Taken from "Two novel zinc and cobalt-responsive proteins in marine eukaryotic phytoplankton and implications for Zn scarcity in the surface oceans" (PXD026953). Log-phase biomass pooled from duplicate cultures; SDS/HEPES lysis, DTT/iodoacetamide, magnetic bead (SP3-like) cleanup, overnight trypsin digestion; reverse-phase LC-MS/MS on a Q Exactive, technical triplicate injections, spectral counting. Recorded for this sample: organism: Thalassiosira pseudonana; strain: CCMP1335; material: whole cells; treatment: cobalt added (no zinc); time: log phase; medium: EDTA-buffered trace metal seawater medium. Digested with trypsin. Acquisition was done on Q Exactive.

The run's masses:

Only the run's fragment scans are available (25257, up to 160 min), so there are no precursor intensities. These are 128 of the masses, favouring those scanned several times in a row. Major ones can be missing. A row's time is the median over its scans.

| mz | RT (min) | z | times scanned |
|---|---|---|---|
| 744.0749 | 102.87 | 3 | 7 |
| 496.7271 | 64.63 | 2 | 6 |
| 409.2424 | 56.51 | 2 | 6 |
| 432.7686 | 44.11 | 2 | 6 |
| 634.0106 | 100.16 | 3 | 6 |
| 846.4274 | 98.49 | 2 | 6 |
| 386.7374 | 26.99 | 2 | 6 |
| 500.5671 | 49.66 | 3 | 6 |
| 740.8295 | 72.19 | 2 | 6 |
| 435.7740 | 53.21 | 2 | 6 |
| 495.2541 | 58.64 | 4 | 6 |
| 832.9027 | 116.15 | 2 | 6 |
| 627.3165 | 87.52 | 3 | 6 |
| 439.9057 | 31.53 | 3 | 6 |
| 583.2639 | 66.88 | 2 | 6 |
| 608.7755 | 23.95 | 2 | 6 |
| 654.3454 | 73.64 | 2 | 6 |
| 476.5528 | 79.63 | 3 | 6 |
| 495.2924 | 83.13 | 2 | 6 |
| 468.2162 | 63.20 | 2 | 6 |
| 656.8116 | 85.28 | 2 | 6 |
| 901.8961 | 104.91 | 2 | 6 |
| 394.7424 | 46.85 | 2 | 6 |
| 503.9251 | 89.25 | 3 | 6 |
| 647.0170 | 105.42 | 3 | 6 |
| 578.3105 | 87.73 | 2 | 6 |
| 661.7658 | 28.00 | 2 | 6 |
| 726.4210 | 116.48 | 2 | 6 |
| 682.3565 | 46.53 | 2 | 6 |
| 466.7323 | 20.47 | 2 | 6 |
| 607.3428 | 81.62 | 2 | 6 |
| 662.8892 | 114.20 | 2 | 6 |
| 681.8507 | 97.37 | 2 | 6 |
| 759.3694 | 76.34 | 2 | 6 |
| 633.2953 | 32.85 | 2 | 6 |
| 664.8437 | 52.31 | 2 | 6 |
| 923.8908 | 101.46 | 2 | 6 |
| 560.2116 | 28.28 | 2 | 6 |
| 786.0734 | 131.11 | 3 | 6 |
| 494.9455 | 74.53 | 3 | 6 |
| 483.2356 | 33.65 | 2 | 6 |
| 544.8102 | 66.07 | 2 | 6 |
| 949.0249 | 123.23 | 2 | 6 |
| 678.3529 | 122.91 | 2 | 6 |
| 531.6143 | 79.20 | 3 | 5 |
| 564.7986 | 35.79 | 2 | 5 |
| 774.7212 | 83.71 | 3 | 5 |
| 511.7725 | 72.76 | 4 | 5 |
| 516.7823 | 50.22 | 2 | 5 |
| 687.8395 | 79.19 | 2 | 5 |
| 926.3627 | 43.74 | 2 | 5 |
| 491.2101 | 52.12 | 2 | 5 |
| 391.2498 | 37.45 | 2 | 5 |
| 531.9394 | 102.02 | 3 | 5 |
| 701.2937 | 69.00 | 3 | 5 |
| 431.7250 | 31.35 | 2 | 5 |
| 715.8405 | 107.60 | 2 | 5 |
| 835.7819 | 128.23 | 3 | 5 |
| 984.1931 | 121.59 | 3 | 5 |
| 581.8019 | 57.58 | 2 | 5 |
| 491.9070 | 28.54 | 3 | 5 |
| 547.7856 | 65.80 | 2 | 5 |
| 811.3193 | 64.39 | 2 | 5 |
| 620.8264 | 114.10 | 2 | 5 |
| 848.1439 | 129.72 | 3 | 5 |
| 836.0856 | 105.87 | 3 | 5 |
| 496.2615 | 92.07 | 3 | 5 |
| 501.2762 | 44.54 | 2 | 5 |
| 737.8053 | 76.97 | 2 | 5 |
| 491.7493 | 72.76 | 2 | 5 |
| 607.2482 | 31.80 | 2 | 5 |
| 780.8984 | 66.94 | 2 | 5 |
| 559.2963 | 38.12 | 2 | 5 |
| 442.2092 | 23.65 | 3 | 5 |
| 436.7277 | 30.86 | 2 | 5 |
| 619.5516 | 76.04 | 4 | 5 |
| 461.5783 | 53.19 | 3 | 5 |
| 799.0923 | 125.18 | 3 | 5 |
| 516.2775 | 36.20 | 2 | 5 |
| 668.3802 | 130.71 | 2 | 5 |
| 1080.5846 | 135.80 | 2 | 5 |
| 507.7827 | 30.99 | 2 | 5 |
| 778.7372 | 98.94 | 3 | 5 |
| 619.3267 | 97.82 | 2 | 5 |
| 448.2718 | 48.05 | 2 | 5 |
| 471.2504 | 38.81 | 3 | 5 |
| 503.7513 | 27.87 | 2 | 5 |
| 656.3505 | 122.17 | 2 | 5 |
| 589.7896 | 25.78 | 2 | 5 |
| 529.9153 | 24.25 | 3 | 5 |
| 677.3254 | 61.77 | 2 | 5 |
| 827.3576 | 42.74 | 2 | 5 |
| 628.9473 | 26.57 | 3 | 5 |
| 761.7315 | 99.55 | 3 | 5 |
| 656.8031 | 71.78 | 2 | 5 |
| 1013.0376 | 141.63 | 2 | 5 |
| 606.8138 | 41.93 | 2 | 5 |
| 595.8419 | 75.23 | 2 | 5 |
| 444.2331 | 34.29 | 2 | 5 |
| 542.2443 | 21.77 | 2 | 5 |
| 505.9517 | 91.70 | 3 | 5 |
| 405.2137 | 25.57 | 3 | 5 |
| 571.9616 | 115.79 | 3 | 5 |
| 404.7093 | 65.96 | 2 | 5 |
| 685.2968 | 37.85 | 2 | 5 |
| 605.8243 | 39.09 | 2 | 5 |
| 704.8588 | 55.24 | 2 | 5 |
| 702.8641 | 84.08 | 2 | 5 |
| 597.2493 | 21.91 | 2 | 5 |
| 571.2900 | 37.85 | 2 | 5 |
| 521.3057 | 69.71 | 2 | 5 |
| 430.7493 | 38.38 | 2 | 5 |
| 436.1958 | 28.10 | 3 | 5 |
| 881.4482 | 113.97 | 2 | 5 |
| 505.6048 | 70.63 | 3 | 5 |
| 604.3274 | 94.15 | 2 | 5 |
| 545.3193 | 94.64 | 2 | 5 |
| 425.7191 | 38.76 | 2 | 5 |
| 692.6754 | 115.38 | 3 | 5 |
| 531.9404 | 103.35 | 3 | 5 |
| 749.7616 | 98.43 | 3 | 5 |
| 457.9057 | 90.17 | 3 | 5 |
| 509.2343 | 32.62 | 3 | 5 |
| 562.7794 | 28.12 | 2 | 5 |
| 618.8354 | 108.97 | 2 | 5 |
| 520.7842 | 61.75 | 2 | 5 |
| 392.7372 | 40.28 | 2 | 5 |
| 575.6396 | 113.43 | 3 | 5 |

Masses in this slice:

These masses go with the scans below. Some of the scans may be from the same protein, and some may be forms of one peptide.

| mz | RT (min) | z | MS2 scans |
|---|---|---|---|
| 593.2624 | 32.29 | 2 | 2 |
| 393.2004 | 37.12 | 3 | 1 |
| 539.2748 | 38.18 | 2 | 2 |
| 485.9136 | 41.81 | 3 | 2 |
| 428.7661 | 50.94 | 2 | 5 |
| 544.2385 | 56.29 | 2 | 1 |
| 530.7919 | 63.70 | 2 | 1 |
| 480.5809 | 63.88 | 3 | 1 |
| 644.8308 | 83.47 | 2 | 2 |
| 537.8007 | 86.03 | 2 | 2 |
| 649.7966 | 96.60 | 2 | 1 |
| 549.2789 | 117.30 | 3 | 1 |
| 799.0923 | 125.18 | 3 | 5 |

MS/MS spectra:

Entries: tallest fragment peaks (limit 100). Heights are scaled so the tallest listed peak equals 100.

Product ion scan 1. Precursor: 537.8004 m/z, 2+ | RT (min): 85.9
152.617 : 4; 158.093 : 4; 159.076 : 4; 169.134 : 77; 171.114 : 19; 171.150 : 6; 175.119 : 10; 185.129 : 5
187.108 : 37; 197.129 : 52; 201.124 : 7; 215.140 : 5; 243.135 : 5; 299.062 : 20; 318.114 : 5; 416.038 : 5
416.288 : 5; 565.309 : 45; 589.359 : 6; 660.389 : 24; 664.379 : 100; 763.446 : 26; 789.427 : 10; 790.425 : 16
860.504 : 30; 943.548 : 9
Potential peptides:
- DVPVVGSVFR (prob. 99%)
From: Vesicle transport protein (THAPSDRAFT_19662, B8C5D4, Thalassiosira pseudonana)
Peak assignments: y1-NH3 at 158.093, internal VP-CO at 169.134, y1 at 175.119, a2 at 187.108, internal VP at 197.129, y5 at 565.309, y6 at 664.379, y7 at 763.446, y8 at 860.504

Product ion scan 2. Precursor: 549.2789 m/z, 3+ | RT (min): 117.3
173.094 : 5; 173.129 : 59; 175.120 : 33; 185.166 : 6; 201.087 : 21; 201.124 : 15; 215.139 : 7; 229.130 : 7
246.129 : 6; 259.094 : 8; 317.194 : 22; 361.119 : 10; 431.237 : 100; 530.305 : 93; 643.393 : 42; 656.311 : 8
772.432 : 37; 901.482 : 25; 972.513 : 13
Potential peptides:
- TVAEC[Carbamidomethyl]LAEELVNAAR (prob. 99%)
From: RS5, ribosomal protein 5 (RS5, B8CC69, Thalassiosira pseudonana)
Peak assignments: internal AE-CO at 173.094, a2 at 173.129, y1 at 175.120, internal AE at 201.087, b2 at 201.124, y2-NH3 at 229.130, internal EE at 259.094, y3 at 317.194, internal AEC[Carbamidomethyl] at 361.119, y4 at 431.237, y5 at 530.305, y6 at 643.393, b6-H2O at 656.311, y7 at 772.432, y8 at 901.482, y9 at 972.513

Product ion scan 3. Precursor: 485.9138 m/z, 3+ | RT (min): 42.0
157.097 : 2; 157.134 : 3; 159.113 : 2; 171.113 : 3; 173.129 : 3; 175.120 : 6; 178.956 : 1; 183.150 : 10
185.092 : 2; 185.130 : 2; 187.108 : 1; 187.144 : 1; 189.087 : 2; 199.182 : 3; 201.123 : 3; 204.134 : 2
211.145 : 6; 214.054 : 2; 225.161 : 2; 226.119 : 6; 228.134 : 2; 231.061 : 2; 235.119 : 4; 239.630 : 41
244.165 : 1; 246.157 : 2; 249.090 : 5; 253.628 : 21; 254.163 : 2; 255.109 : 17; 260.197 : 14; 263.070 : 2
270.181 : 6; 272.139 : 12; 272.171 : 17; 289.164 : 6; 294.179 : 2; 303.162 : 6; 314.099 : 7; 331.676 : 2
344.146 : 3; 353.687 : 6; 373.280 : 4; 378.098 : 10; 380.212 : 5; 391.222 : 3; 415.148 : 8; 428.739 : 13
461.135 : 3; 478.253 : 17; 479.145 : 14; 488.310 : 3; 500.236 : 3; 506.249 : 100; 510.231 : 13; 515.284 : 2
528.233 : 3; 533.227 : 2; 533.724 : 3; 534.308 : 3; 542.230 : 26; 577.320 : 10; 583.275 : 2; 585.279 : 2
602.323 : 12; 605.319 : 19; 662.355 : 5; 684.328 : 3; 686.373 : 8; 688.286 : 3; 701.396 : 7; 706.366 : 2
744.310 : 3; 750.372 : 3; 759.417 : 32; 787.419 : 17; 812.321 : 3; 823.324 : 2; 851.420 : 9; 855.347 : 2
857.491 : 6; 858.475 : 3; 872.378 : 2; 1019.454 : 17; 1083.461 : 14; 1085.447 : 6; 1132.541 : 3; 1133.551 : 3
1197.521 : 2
Potential peptides:
- DRPHVTM[Oxidation]DDIIK (prob. 99%)
From: Triose or hexose phosphate/phosphate translocator (Tpt2, B8C698, Thalassiosira pseudonana)
Peak assignments: y3 2+ at 187.144, b4 2+ at 253.628, b2-NH3 at 255.109, y2 at 260.197, b2 at 272.139, b5 2+ at 303.162, internal DDI at 344.146, b6 2+ at 353.687, y3 at 373.280, internal M[Oxidation]DD at 378.098, internal RPH at 391.222, a4 at 478.253, internal TM[Oxidation]DD at 479.145, y4 at 488.310, b4 at 506.249, b9-H2O 2+ at 533.227, b9-H2O 2+ iso1 at 533.724, b9 2+ at 542.230, a5 at 577.320, b5 at 605.319, y6-CH4SO at 686.373, b6 at 706.366, y6 at 750.372, y7-CH4SO at 787.419, y7 at 851.420, b9-CH4SO at 1019.454, b9 at 1083.461, b10-CH4SO at 1132.541, b10-CH4SO iso1 at 1133.551

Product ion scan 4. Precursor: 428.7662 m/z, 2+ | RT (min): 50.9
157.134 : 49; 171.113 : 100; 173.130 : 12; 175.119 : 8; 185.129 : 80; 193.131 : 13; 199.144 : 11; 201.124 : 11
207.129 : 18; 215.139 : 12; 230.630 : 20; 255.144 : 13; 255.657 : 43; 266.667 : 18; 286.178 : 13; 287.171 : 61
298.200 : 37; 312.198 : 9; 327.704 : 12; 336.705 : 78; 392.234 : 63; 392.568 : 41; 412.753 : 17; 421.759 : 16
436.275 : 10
Potential peptides: no confident match

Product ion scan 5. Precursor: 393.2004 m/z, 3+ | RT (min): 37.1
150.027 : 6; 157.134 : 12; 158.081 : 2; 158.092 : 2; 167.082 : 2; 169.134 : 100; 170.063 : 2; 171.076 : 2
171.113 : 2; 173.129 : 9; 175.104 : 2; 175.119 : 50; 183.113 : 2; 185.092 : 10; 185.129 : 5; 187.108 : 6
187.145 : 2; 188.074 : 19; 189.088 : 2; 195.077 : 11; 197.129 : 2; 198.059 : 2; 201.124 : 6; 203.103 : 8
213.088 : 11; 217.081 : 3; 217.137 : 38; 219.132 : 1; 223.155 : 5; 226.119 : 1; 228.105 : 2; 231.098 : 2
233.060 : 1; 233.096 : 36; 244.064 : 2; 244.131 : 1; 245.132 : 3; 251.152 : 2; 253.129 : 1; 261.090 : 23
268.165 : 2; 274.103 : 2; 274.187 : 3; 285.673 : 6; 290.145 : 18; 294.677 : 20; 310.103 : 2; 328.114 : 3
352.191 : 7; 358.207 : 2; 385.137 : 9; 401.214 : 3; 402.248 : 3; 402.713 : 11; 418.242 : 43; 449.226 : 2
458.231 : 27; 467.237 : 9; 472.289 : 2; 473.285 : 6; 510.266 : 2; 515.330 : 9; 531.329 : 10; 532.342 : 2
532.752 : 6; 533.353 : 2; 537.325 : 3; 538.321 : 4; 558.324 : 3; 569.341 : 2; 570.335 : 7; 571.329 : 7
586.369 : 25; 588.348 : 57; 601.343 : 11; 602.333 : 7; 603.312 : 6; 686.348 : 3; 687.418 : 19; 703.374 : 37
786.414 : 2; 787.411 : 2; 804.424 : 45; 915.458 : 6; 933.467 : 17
Potential peptides:
- LMETDGLKDR (prob. 99%)
From: Triose or hexose phosphate/phosphate translocator (Tpt2, B8C698, Thalassiosira pseudonana)
Peak assignments: y1-NH3 at 158.092, internal GL at 171.113, y1 at 175.119, internal TD-CO at 189.088, internal ET-CO at 203.103, internal ET-H2O at 213.088, internal TD at 217.081, a2 at 217.137, internal ET at 231.098, internal ME-CO at 233.096, internal KD at 244.131, b2 at 245.132, internal ME at 261.090, internal TDG at 274.103, y5-H2O 2+ at 285.673, y2 at 290.145, y5 2+ at 294.677, y6 2+ at 352.191, y3-NH3 at 401.214, y7 2+ at 402.713, y3 at 418.242, y8-H2O 2+ at 458.231, y8 2+ at 467.237, y4 at 531.329, y9 2+ at 532.752, y5-H2O at 570.335, y5 at 588.348, y6-NH3 at 686.348, y6 at 703.374, y7-H2O at 786.414, y7-H2O iso1 at 787.411, y7 at 804.424, y8-H2O at 915.458, y8 at 933.467

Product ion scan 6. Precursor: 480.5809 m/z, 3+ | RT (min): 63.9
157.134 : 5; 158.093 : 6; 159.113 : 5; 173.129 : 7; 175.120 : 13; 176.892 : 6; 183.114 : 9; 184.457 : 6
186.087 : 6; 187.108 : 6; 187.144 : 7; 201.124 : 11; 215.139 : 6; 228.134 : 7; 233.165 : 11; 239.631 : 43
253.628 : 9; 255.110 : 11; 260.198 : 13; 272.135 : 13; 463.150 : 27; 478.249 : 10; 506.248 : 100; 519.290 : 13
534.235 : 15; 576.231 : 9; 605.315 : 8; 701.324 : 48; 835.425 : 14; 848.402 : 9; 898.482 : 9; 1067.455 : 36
Relative to scan 3, the neutral mass is about 16.00 Da lighter. Recurring here: scan 3's b2, b4, b4 2+, b5, y2 and y3 2+. Moved by the same mass, divided by the ion's charge: scan 3's b9 to 1067.455, b9 2+ to 534.235, y7 to 835.425.
Potential peptides:
- DRPHVTMDDIIK (prob. 90%)
From: Triose or hexose phosphate/phosphate translocator (Tpt2, B8C698, Thalassiosira pseudonana)
Peak assignments: internal VT-CO at 173.129, internal VT-H2O at 183.114, y3 2+ at 187.144, internal VT at 201.124, b4 2+ at 253.628, b2-NH3 at 255.110, y2 at 260.198, b2 at 272.135, internal TMDD at 463.150, b4 at 506.248, b9 2+ at 534.235, b5 at 605.315, y7 at 835.425, b9 at 1067.455

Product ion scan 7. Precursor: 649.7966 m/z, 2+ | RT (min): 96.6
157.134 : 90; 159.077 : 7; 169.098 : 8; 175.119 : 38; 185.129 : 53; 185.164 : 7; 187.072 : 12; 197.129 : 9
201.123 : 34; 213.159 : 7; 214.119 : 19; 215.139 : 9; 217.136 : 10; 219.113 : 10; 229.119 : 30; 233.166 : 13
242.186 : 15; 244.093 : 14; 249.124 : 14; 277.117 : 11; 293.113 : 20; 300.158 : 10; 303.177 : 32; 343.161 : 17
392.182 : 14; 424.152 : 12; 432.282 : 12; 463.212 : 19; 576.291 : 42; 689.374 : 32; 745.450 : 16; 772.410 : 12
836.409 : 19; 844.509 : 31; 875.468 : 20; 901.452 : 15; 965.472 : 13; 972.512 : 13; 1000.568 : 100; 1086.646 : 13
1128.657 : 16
Potential peptides:
- DAFEM[Oxidation]LLC[Carbamidomethyl]GAR (prob. 99%)
From: Dihydroorotate dehydrogenase (fumarate) (THAPSDRAFT_262575, B8C398, Thalassiosira pseudonana)
Peak assignments: a2 at 159.077, y1 at 175.119, b2 at 187.072, y3 at 303.177, internal FEM[Oxidation] at 424.152, y4 at 463.212, y5 at 576.291, y6 at 689.374, y7-CH4SO at 772.410, y7 at 836.409, y8-CH4SO at 901.452

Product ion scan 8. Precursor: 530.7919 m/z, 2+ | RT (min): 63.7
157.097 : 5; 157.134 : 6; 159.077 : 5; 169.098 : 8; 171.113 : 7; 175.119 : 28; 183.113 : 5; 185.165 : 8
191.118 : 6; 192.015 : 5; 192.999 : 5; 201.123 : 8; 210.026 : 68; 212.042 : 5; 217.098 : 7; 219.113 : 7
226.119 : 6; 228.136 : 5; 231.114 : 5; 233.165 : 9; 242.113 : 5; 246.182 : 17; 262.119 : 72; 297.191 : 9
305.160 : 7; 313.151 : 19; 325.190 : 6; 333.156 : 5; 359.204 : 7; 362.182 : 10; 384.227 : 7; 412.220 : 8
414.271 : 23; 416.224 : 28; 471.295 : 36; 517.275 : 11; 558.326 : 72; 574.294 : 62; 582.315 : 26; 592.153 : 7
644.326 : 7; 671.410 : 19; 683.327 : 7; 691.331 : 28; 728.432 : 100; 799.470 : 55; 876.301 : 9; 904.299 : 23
Potential peptides:
- GGFAGLSGPAVK (prob. 99%)
From: Dihydroorotate dehydrogenase (fumarate) (THAPSDRAFT_262575, B8C398, Thalassiosira pseudonana)
Peak assignments: internal PA at 169.098, internal GL at 171.113, internal LS-H2O at 183.113, internal FA-CO at 191.118, internal LS at 201.123, internal FA at 219.113, internal GPA at 226.119, internal SGP at 242.113, y2 at 246.182, b3 at 262.119, a4 at 305.160, internal SGPA at 313.151, internal GPAV at 325.190, b4 at 333.156, y4 at 414.271, y5 at 471.295, y6 at 558.326, y7 at 671.410, y8 at 728.432, y9 at 799.470

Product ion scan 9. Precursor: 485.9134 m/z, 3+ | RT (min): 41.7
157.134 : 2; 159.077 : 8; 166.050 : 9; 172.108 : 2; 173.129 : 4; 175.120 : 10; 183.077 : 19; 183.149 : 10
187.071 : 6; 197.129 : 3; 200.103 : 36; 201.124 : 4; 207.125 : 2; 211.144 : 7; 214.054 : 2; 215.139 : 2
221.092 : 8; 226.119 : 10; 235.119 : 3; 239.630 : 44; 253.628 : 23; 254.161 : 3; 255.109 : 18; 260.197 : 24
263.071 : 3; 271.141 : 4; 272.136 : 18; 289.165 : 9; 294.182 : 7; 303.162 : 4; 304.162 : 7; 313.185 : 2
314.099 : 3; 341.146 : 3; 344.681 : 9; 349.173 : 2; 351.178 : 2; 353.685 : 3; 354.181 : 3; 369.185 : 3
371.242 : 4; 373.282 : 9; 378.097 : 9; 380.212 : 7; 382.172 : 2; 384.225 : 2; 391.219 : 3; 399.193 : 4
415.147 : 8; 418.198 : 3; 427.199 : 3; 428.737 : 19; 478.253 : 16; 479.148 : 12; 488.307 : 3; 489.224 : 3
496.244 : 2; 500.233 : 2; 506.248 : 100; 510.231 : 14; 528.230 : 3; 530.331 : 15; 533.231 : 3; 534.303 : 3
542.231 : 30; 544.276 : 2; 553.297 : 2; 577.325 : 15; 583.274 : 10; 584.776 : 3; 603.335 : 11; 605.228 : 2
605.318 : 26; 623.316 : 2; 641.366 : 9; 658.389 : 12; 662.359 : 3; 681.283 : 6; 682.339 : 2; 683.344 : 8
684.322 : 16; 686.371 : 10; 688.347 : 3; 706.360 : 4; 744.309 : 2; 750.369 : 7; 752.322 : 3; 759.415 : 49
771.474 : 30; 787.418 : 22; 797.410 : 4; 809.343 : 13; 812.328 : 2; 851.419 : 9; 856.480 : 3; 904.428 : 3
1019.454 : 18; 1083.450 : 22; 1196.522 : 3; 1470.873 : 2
Same precursor as scan 3 and at about the same time. Recurring here: scan 3's b6 2+, b9, b9 2+, y2, y3, y4, y6 and y7.
Potential peptides:
- DRPHVTM[Oxidation]DDIIK (prob. 99%)
From: Triose or hexose phosphate/phosphate translocator (Tpt2, B8C698, Thalassiosira pseudonana)
Peak assignments: b4 2+ at 253.628, b2-NH3 at 255.109, y2 at 260.197, b2 at 272.136, b5 2+ at 303.162, b6-H2O 2+ at 344.681, b3-H2O at 351.178, b6 2+ at 353.685, b3 at 369.185, y3 at 373.282, internal M[Oxidation]DD at 378.097, internal RPH at 391.219, b7-H2O 2+ at 418.198, b7 2+ at 427.199, a4 at 478.253, internal TM[Oxidation]DD at 479.148, y4 at 488.307, b4-NH3 at 489.224, b4 at 506.248, b9-H2O 2+ at 533.231, b9 2+ at 542.231, y9 2+ at 544.276, a5 at 577.325, y5 at 603.335, b5 at 605.318, y6-CH4SO at 686.371, b6-H2O at 688.347, b6 at 706.360, y6 at 750.369, y7-CH4SO at 787.418, y7 at 851.419, b8-CH4SO at 904.428, b9-CH4SO at 1019.454, b9 at 1083.450, b10 at 1196.522

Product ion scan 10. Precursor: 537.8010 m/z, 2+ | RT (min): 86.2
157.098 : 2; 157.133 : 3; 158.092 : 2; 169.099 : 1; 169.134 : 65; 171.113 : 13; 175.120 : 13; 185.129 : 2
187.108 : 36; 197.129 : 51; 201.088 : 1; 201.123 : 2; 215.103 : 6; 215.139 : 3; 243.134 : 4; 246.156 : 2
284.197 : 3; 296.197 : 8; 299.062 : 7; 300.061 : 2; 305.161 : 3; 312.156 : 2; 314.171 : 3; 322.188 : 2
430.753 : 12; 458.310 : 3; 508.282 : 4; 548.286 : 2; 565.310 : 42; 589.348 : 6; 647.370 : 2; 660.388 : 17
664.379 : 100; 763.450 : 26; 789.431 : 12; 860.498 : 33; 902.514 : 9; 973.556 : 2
Same precursor as scan 1 and at about the same time. Recurring here: that scan's y1, y5, y6, y7 and y8.
Potential peptides:
- DVPVVGSVFR (prob. 99%)
From: Vesicle transport protein (THAPSDRAFT_19662, B8C5D4, Thalassiosira pseudonana)
Peak assignments: internal VG at 157.098, y1-NH3 at 158.092, internal VP-CO at 169.134, y1 at 175.120, a2 at 187.108, internal VP at 197.129, b2 at 215.103, internal VPV at 296.197, y2-NH3 at 305.161, b3 at 312.156, y2 at 322.188, y8 2+ at 430.753, y5-NH3 at 548.286, y5 at 565.310, y6 at 664.379, y7 at 763.450, y8 at 860.498
Probably co-isolated: VALEAMVLAR [z=2] - b2 at 171.113, y2 at 246.156, b3 at 284.197, y4 at 458.310, y5 at 589.348, y6 at 660.388, y7 at 789.431, y8 at 902.514, y9 at 973.556

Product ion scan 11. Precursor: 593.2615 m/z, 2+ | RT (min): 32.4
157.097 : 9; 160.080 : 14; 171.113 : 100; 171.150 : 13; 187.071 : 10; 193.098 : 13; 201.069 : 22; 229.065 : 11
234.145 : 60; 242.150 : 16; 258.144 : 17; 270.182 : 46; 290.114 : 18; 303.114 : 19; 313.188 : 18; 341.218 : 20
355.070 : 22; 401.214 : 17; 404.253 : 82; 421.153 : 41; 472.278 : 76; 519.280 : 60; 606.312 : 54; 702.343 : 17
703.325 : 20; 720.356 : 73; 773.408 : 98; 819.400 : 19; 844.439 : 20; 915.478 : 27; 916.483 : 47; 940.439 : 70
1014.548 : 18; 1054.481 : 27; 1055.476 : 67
Potential peptides:
- MNGYNSN[Deamidated]GLSK (prob. 99%)
From: Uncharacterized protein (THAPSDRAFT_23861, B8C7G4, Thalassiosira pseudonana)
Peak assignments: b2-NH3 at 229.065, y2 at 234.145, internal GLS at 258.144, b3 at 303.114, y4 at 404.253, y5 at 519.280, y6 at 606.312, y7-H2O at 702.343, y7-NH3 at 703.325, y7 at 720.356, y9 at 940.439, y10 at 1054.481

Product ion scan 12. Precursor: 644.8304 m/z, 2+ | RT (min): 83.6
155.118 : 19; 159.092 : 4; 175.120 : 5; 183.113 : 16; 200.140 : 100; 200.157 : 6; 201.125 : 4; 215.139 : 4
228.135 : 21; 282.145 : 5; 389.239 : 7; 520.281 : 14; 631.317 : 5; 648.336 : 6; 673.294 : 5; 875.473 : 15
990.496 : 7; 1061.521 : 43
Potential peptides:
- NIADNLQMLEK (prob. 99%)
From: Dihydroorotate dehydrogenase (fumarate) (THAPSDRAFT_262575, B8C398, Thalassiosira pseudonana)
Peak assignments: a2 at 200.140, b2 at 228.135, b3-NH3 at 282.145, y3 at 389.239, y4 at 520.281, y5-NH3 at 631.317, y5 at 648.336, y7 at 875.473, y8 at 990.496, y9 at 1061.521

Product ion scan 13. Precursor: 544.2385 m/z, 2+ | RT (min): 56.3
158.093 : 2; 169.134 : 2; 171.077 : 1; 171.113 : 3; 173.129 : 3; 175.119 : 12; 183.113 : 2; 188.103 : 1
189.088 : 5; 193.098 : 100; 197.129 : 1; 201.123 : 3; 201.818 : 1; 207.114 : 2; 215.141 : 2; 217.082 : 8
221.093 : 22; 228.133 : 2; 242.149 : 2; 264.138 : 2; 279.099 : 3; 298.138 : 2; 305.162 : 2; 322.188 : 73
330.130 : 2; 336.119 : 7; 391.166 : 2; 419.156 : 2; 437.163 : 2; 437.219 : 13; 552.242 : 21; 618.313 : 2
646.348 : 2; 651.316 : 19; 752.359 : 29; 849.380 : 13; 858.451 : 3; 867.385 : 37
Potential peptides:
- GYDTVDDFR (prob. 99%)
From: Dihydroorotate dehydrogenase (fumarate) (THAPSDRAFT_262575, B8C398, Thalassiosira pseudonana)
Peak assignments: y1-NH3 at 158.093, internal TV-CO at 173.129, y1 at 175.119, internal TV-H2O at 183.113, internal DT-CO at 189.088, a2 at 193.098, internal TV at 201.123, internal DT at 217.082, b2 at 221.093, internal YD at 279.099, y2-NH3 at 305.162, y2 at 322.188, internal VDD at 330.130, b3 at 336.119, b4-H2O at 419.156, b4 at 437.163, y3 at 437.219, y4 at 552.242, y5 at 651.316, y6 at 752.359, y7-H2O at 849.380, y7 at 867.385

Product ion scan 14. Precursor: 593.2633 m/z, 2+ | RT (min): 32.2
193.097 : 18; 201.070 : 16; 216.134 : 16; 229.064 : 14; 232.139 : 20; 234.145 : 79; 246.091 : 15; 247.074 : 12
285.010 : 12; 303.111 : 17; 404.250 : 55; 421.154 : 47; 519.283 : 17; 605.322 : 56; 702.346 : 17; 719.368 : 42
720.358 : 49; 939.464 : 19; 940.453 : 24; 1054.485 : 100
Potential peptides:
- MNGYNSN[Deamidated]GLSK (prob. 50%)
- MN[Deamidated]GYNSNGLSK (prob. 25%)
- MNGYN[Deamidated]SNGLSK (prob. 25%)
The site of the modification is ambiguous.
From: Uncharacterized protein (THAPSDRAFT_23861, B8C7G4, Thalassiosira pseudonana)
Peak assignments for the first candidate: y2-H2O at 216.134, b2-NH3 at 229.064, y2 at 234.145, b2 at 246.091, b3 at 303.111, y4 at 404.250, y5 at 519.283, y7-H2O at 702.346, y7 at 720.358, y9 at 940.453, y10 at 1054.485

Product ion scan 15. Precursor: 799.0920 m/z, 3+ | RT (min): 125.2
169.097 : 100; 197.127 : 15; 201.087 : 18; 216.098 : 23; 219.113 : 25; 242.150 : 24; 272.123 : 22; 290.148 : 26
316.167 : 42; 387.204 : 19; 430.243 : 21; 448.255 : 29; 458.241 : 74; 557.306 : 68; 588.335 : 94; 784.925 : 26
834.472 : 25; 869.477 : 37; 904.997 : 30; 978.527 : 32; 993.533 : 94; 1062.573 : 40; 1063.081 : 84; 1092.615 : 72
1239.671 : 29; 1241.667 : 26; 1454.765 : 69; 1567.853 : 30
Potential peptides:
- AAEPAFAAVLSQFVYNKPVSSAK (prob. 90%)
From: Triose or hexose phosphate/phosphate translocator (Tpt2, B8C698, Thalassiosira pseudonana)
Peak assignments: internal PA at 169.097, internal PV at 197.127, internal AE at 201.087, internal SQ at 216.098, internal AF at 219.113, internal AAV at 242.150, b3 at 272.123, internal AFA at 290.148, internal PAF at 316.167, internal PAFA at 387.204, internal PAFAA at 458.241, internal PAFAAV at 557.306, y6 at 588.335, y16 2+ at 869.477, y17 2+ at 904.997, y18 2+ at 978.527, y9 at 993.533, y20 2+ at 1062.573, y20 2+ iso1 at 1063.081, y10 at 1092.615, y11 at 1239.671, y13 at 1454.765, y14 at 1567.853

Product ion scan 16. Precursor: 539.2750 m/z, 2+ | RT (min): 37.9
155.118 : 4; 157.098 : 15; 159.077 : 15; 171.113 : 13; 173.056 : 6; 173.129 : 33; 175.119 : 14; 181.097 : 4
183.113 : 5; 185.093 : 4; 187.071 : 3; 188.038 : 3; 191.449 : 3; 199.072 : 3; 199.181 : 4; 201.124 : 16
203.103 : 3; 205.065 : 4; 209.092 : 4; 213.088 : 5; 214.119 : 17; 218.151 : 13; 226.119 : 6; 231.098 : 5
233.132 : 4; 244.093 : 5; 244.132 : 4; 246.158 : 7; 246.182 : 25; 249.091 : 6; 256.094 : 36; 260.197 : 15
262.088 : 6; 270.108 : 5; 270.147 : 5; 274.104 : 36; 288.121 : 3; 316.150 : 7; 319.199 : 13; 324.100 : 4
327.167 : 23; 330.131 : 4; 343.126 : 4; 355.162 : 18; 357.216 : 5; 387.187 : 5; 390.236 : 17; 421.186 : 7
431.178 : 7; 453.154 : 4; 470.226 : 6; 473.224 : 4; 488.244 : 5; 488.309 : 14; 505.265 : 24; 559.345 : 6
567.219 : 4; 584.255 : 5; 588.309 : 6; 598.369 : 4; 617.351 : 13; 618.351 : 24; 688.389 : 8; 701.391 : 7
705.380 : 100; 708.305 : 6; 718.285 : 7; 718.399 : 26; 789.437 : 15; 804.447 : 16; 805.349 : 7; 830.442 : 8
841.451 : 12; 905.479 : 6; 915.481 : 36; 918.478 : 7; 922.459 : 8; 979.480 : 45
Potential peptides:
- GDTVSIDATAK (prob. 99%)
From: Desulfoferrodoxin ferrous iron-binding domain-containing protein (THAPS_10823, B5YLL5, Thalassiosira pseudonana)
Peak assignments: b2 at 173.056, y2-NH3 at 201.124, y2 at 218.151, y5-H2O 2+ at 244.132, b3-H2O at 256.094, internal DAT-H2O at 270.108, b3 at 274.104, internal DAT at 288.121, internal DTV at 316.150, y3 at 319.199, b4-H2O at 355.162, internal SIDA at 387.187, y4 at 390.236, y5 at 505.265, y6 at 618.351, y7 at 705.380, y8 at 804.447

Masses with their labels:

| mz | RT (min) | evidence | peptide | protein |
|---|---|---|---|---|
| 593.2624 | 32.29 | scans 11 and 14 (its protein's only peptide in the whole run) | MNGYNSN[Deamidated]GLSK | Uncharacterized protein (B8C7G4) (rests on one peptide) |
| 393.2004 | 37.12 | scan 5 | LMETDGLKDR | Tpt2 |
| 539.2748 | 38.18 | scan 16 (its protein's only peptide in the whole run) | GDTVSIDATAK | Desulfoferrodoxin ferrous iron-binding domain-containing protein (B5YLL5) (rests on one peptide) |
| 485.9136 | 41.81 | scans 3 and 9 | DRPHVTM[Oxidation]DDIIK | Tpt2 |
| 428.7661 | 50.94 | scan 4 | unlabelled | - |
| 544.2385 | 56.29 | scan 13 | GYDTVDDFR | Dihydroorotate dehydrogenase (fumarate) (B8C398) |
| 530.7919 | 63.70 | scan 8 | GGFAGLSGPAVK | Dihydroorotate dehydrogenase (fumarate) (B8C398) |
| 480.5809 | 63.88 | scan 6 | DRPHVTMDDIIK | Tpt2 |
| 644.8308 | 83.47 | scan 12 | NIADNLQMLEK | Dihydroorotate dehydrogenase (fumarate) (B8C398) |
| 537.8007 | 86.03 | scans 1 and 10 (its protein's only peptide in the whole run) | DVPVVGSVFR | Vesicle transport protein (B8C5D4) (rests on one peptide) |
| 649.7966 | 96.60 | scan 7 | DAFEM[Oxidation]LLC[Carbamidomethyl]GAR | Dihydroorotate dehydrogenase (fumarate) (B8C398) |
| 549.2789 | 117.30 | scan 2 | TVAEC[Carbamidomethyl]LAEELVNAAR | RS5 |
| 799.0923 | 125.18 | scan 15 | AAEPAFAAVLSQFVYNKPVSSAK | Tpt2 |

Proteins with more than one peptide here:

- Scans 3, 5, 6, 9 and 15: 3 peptides of Triose or hexose phosphate/phosphate translocator (Tpt2, B8C698, Thalassiosira pseudonana). These scans cover residues 149-160, 192-214 and 260-269 of its 399 residues.
- Scans 7, 8, 12 and 13: 4 peptides of Dihydroorotate dehydrogenase (fumarate) (THAPSDRAFT_262575, B8C398, Thalassiosira pseudonana). These scans cover residues 107-117, 231-242, 273-283 and 314-322 of its 325 residues.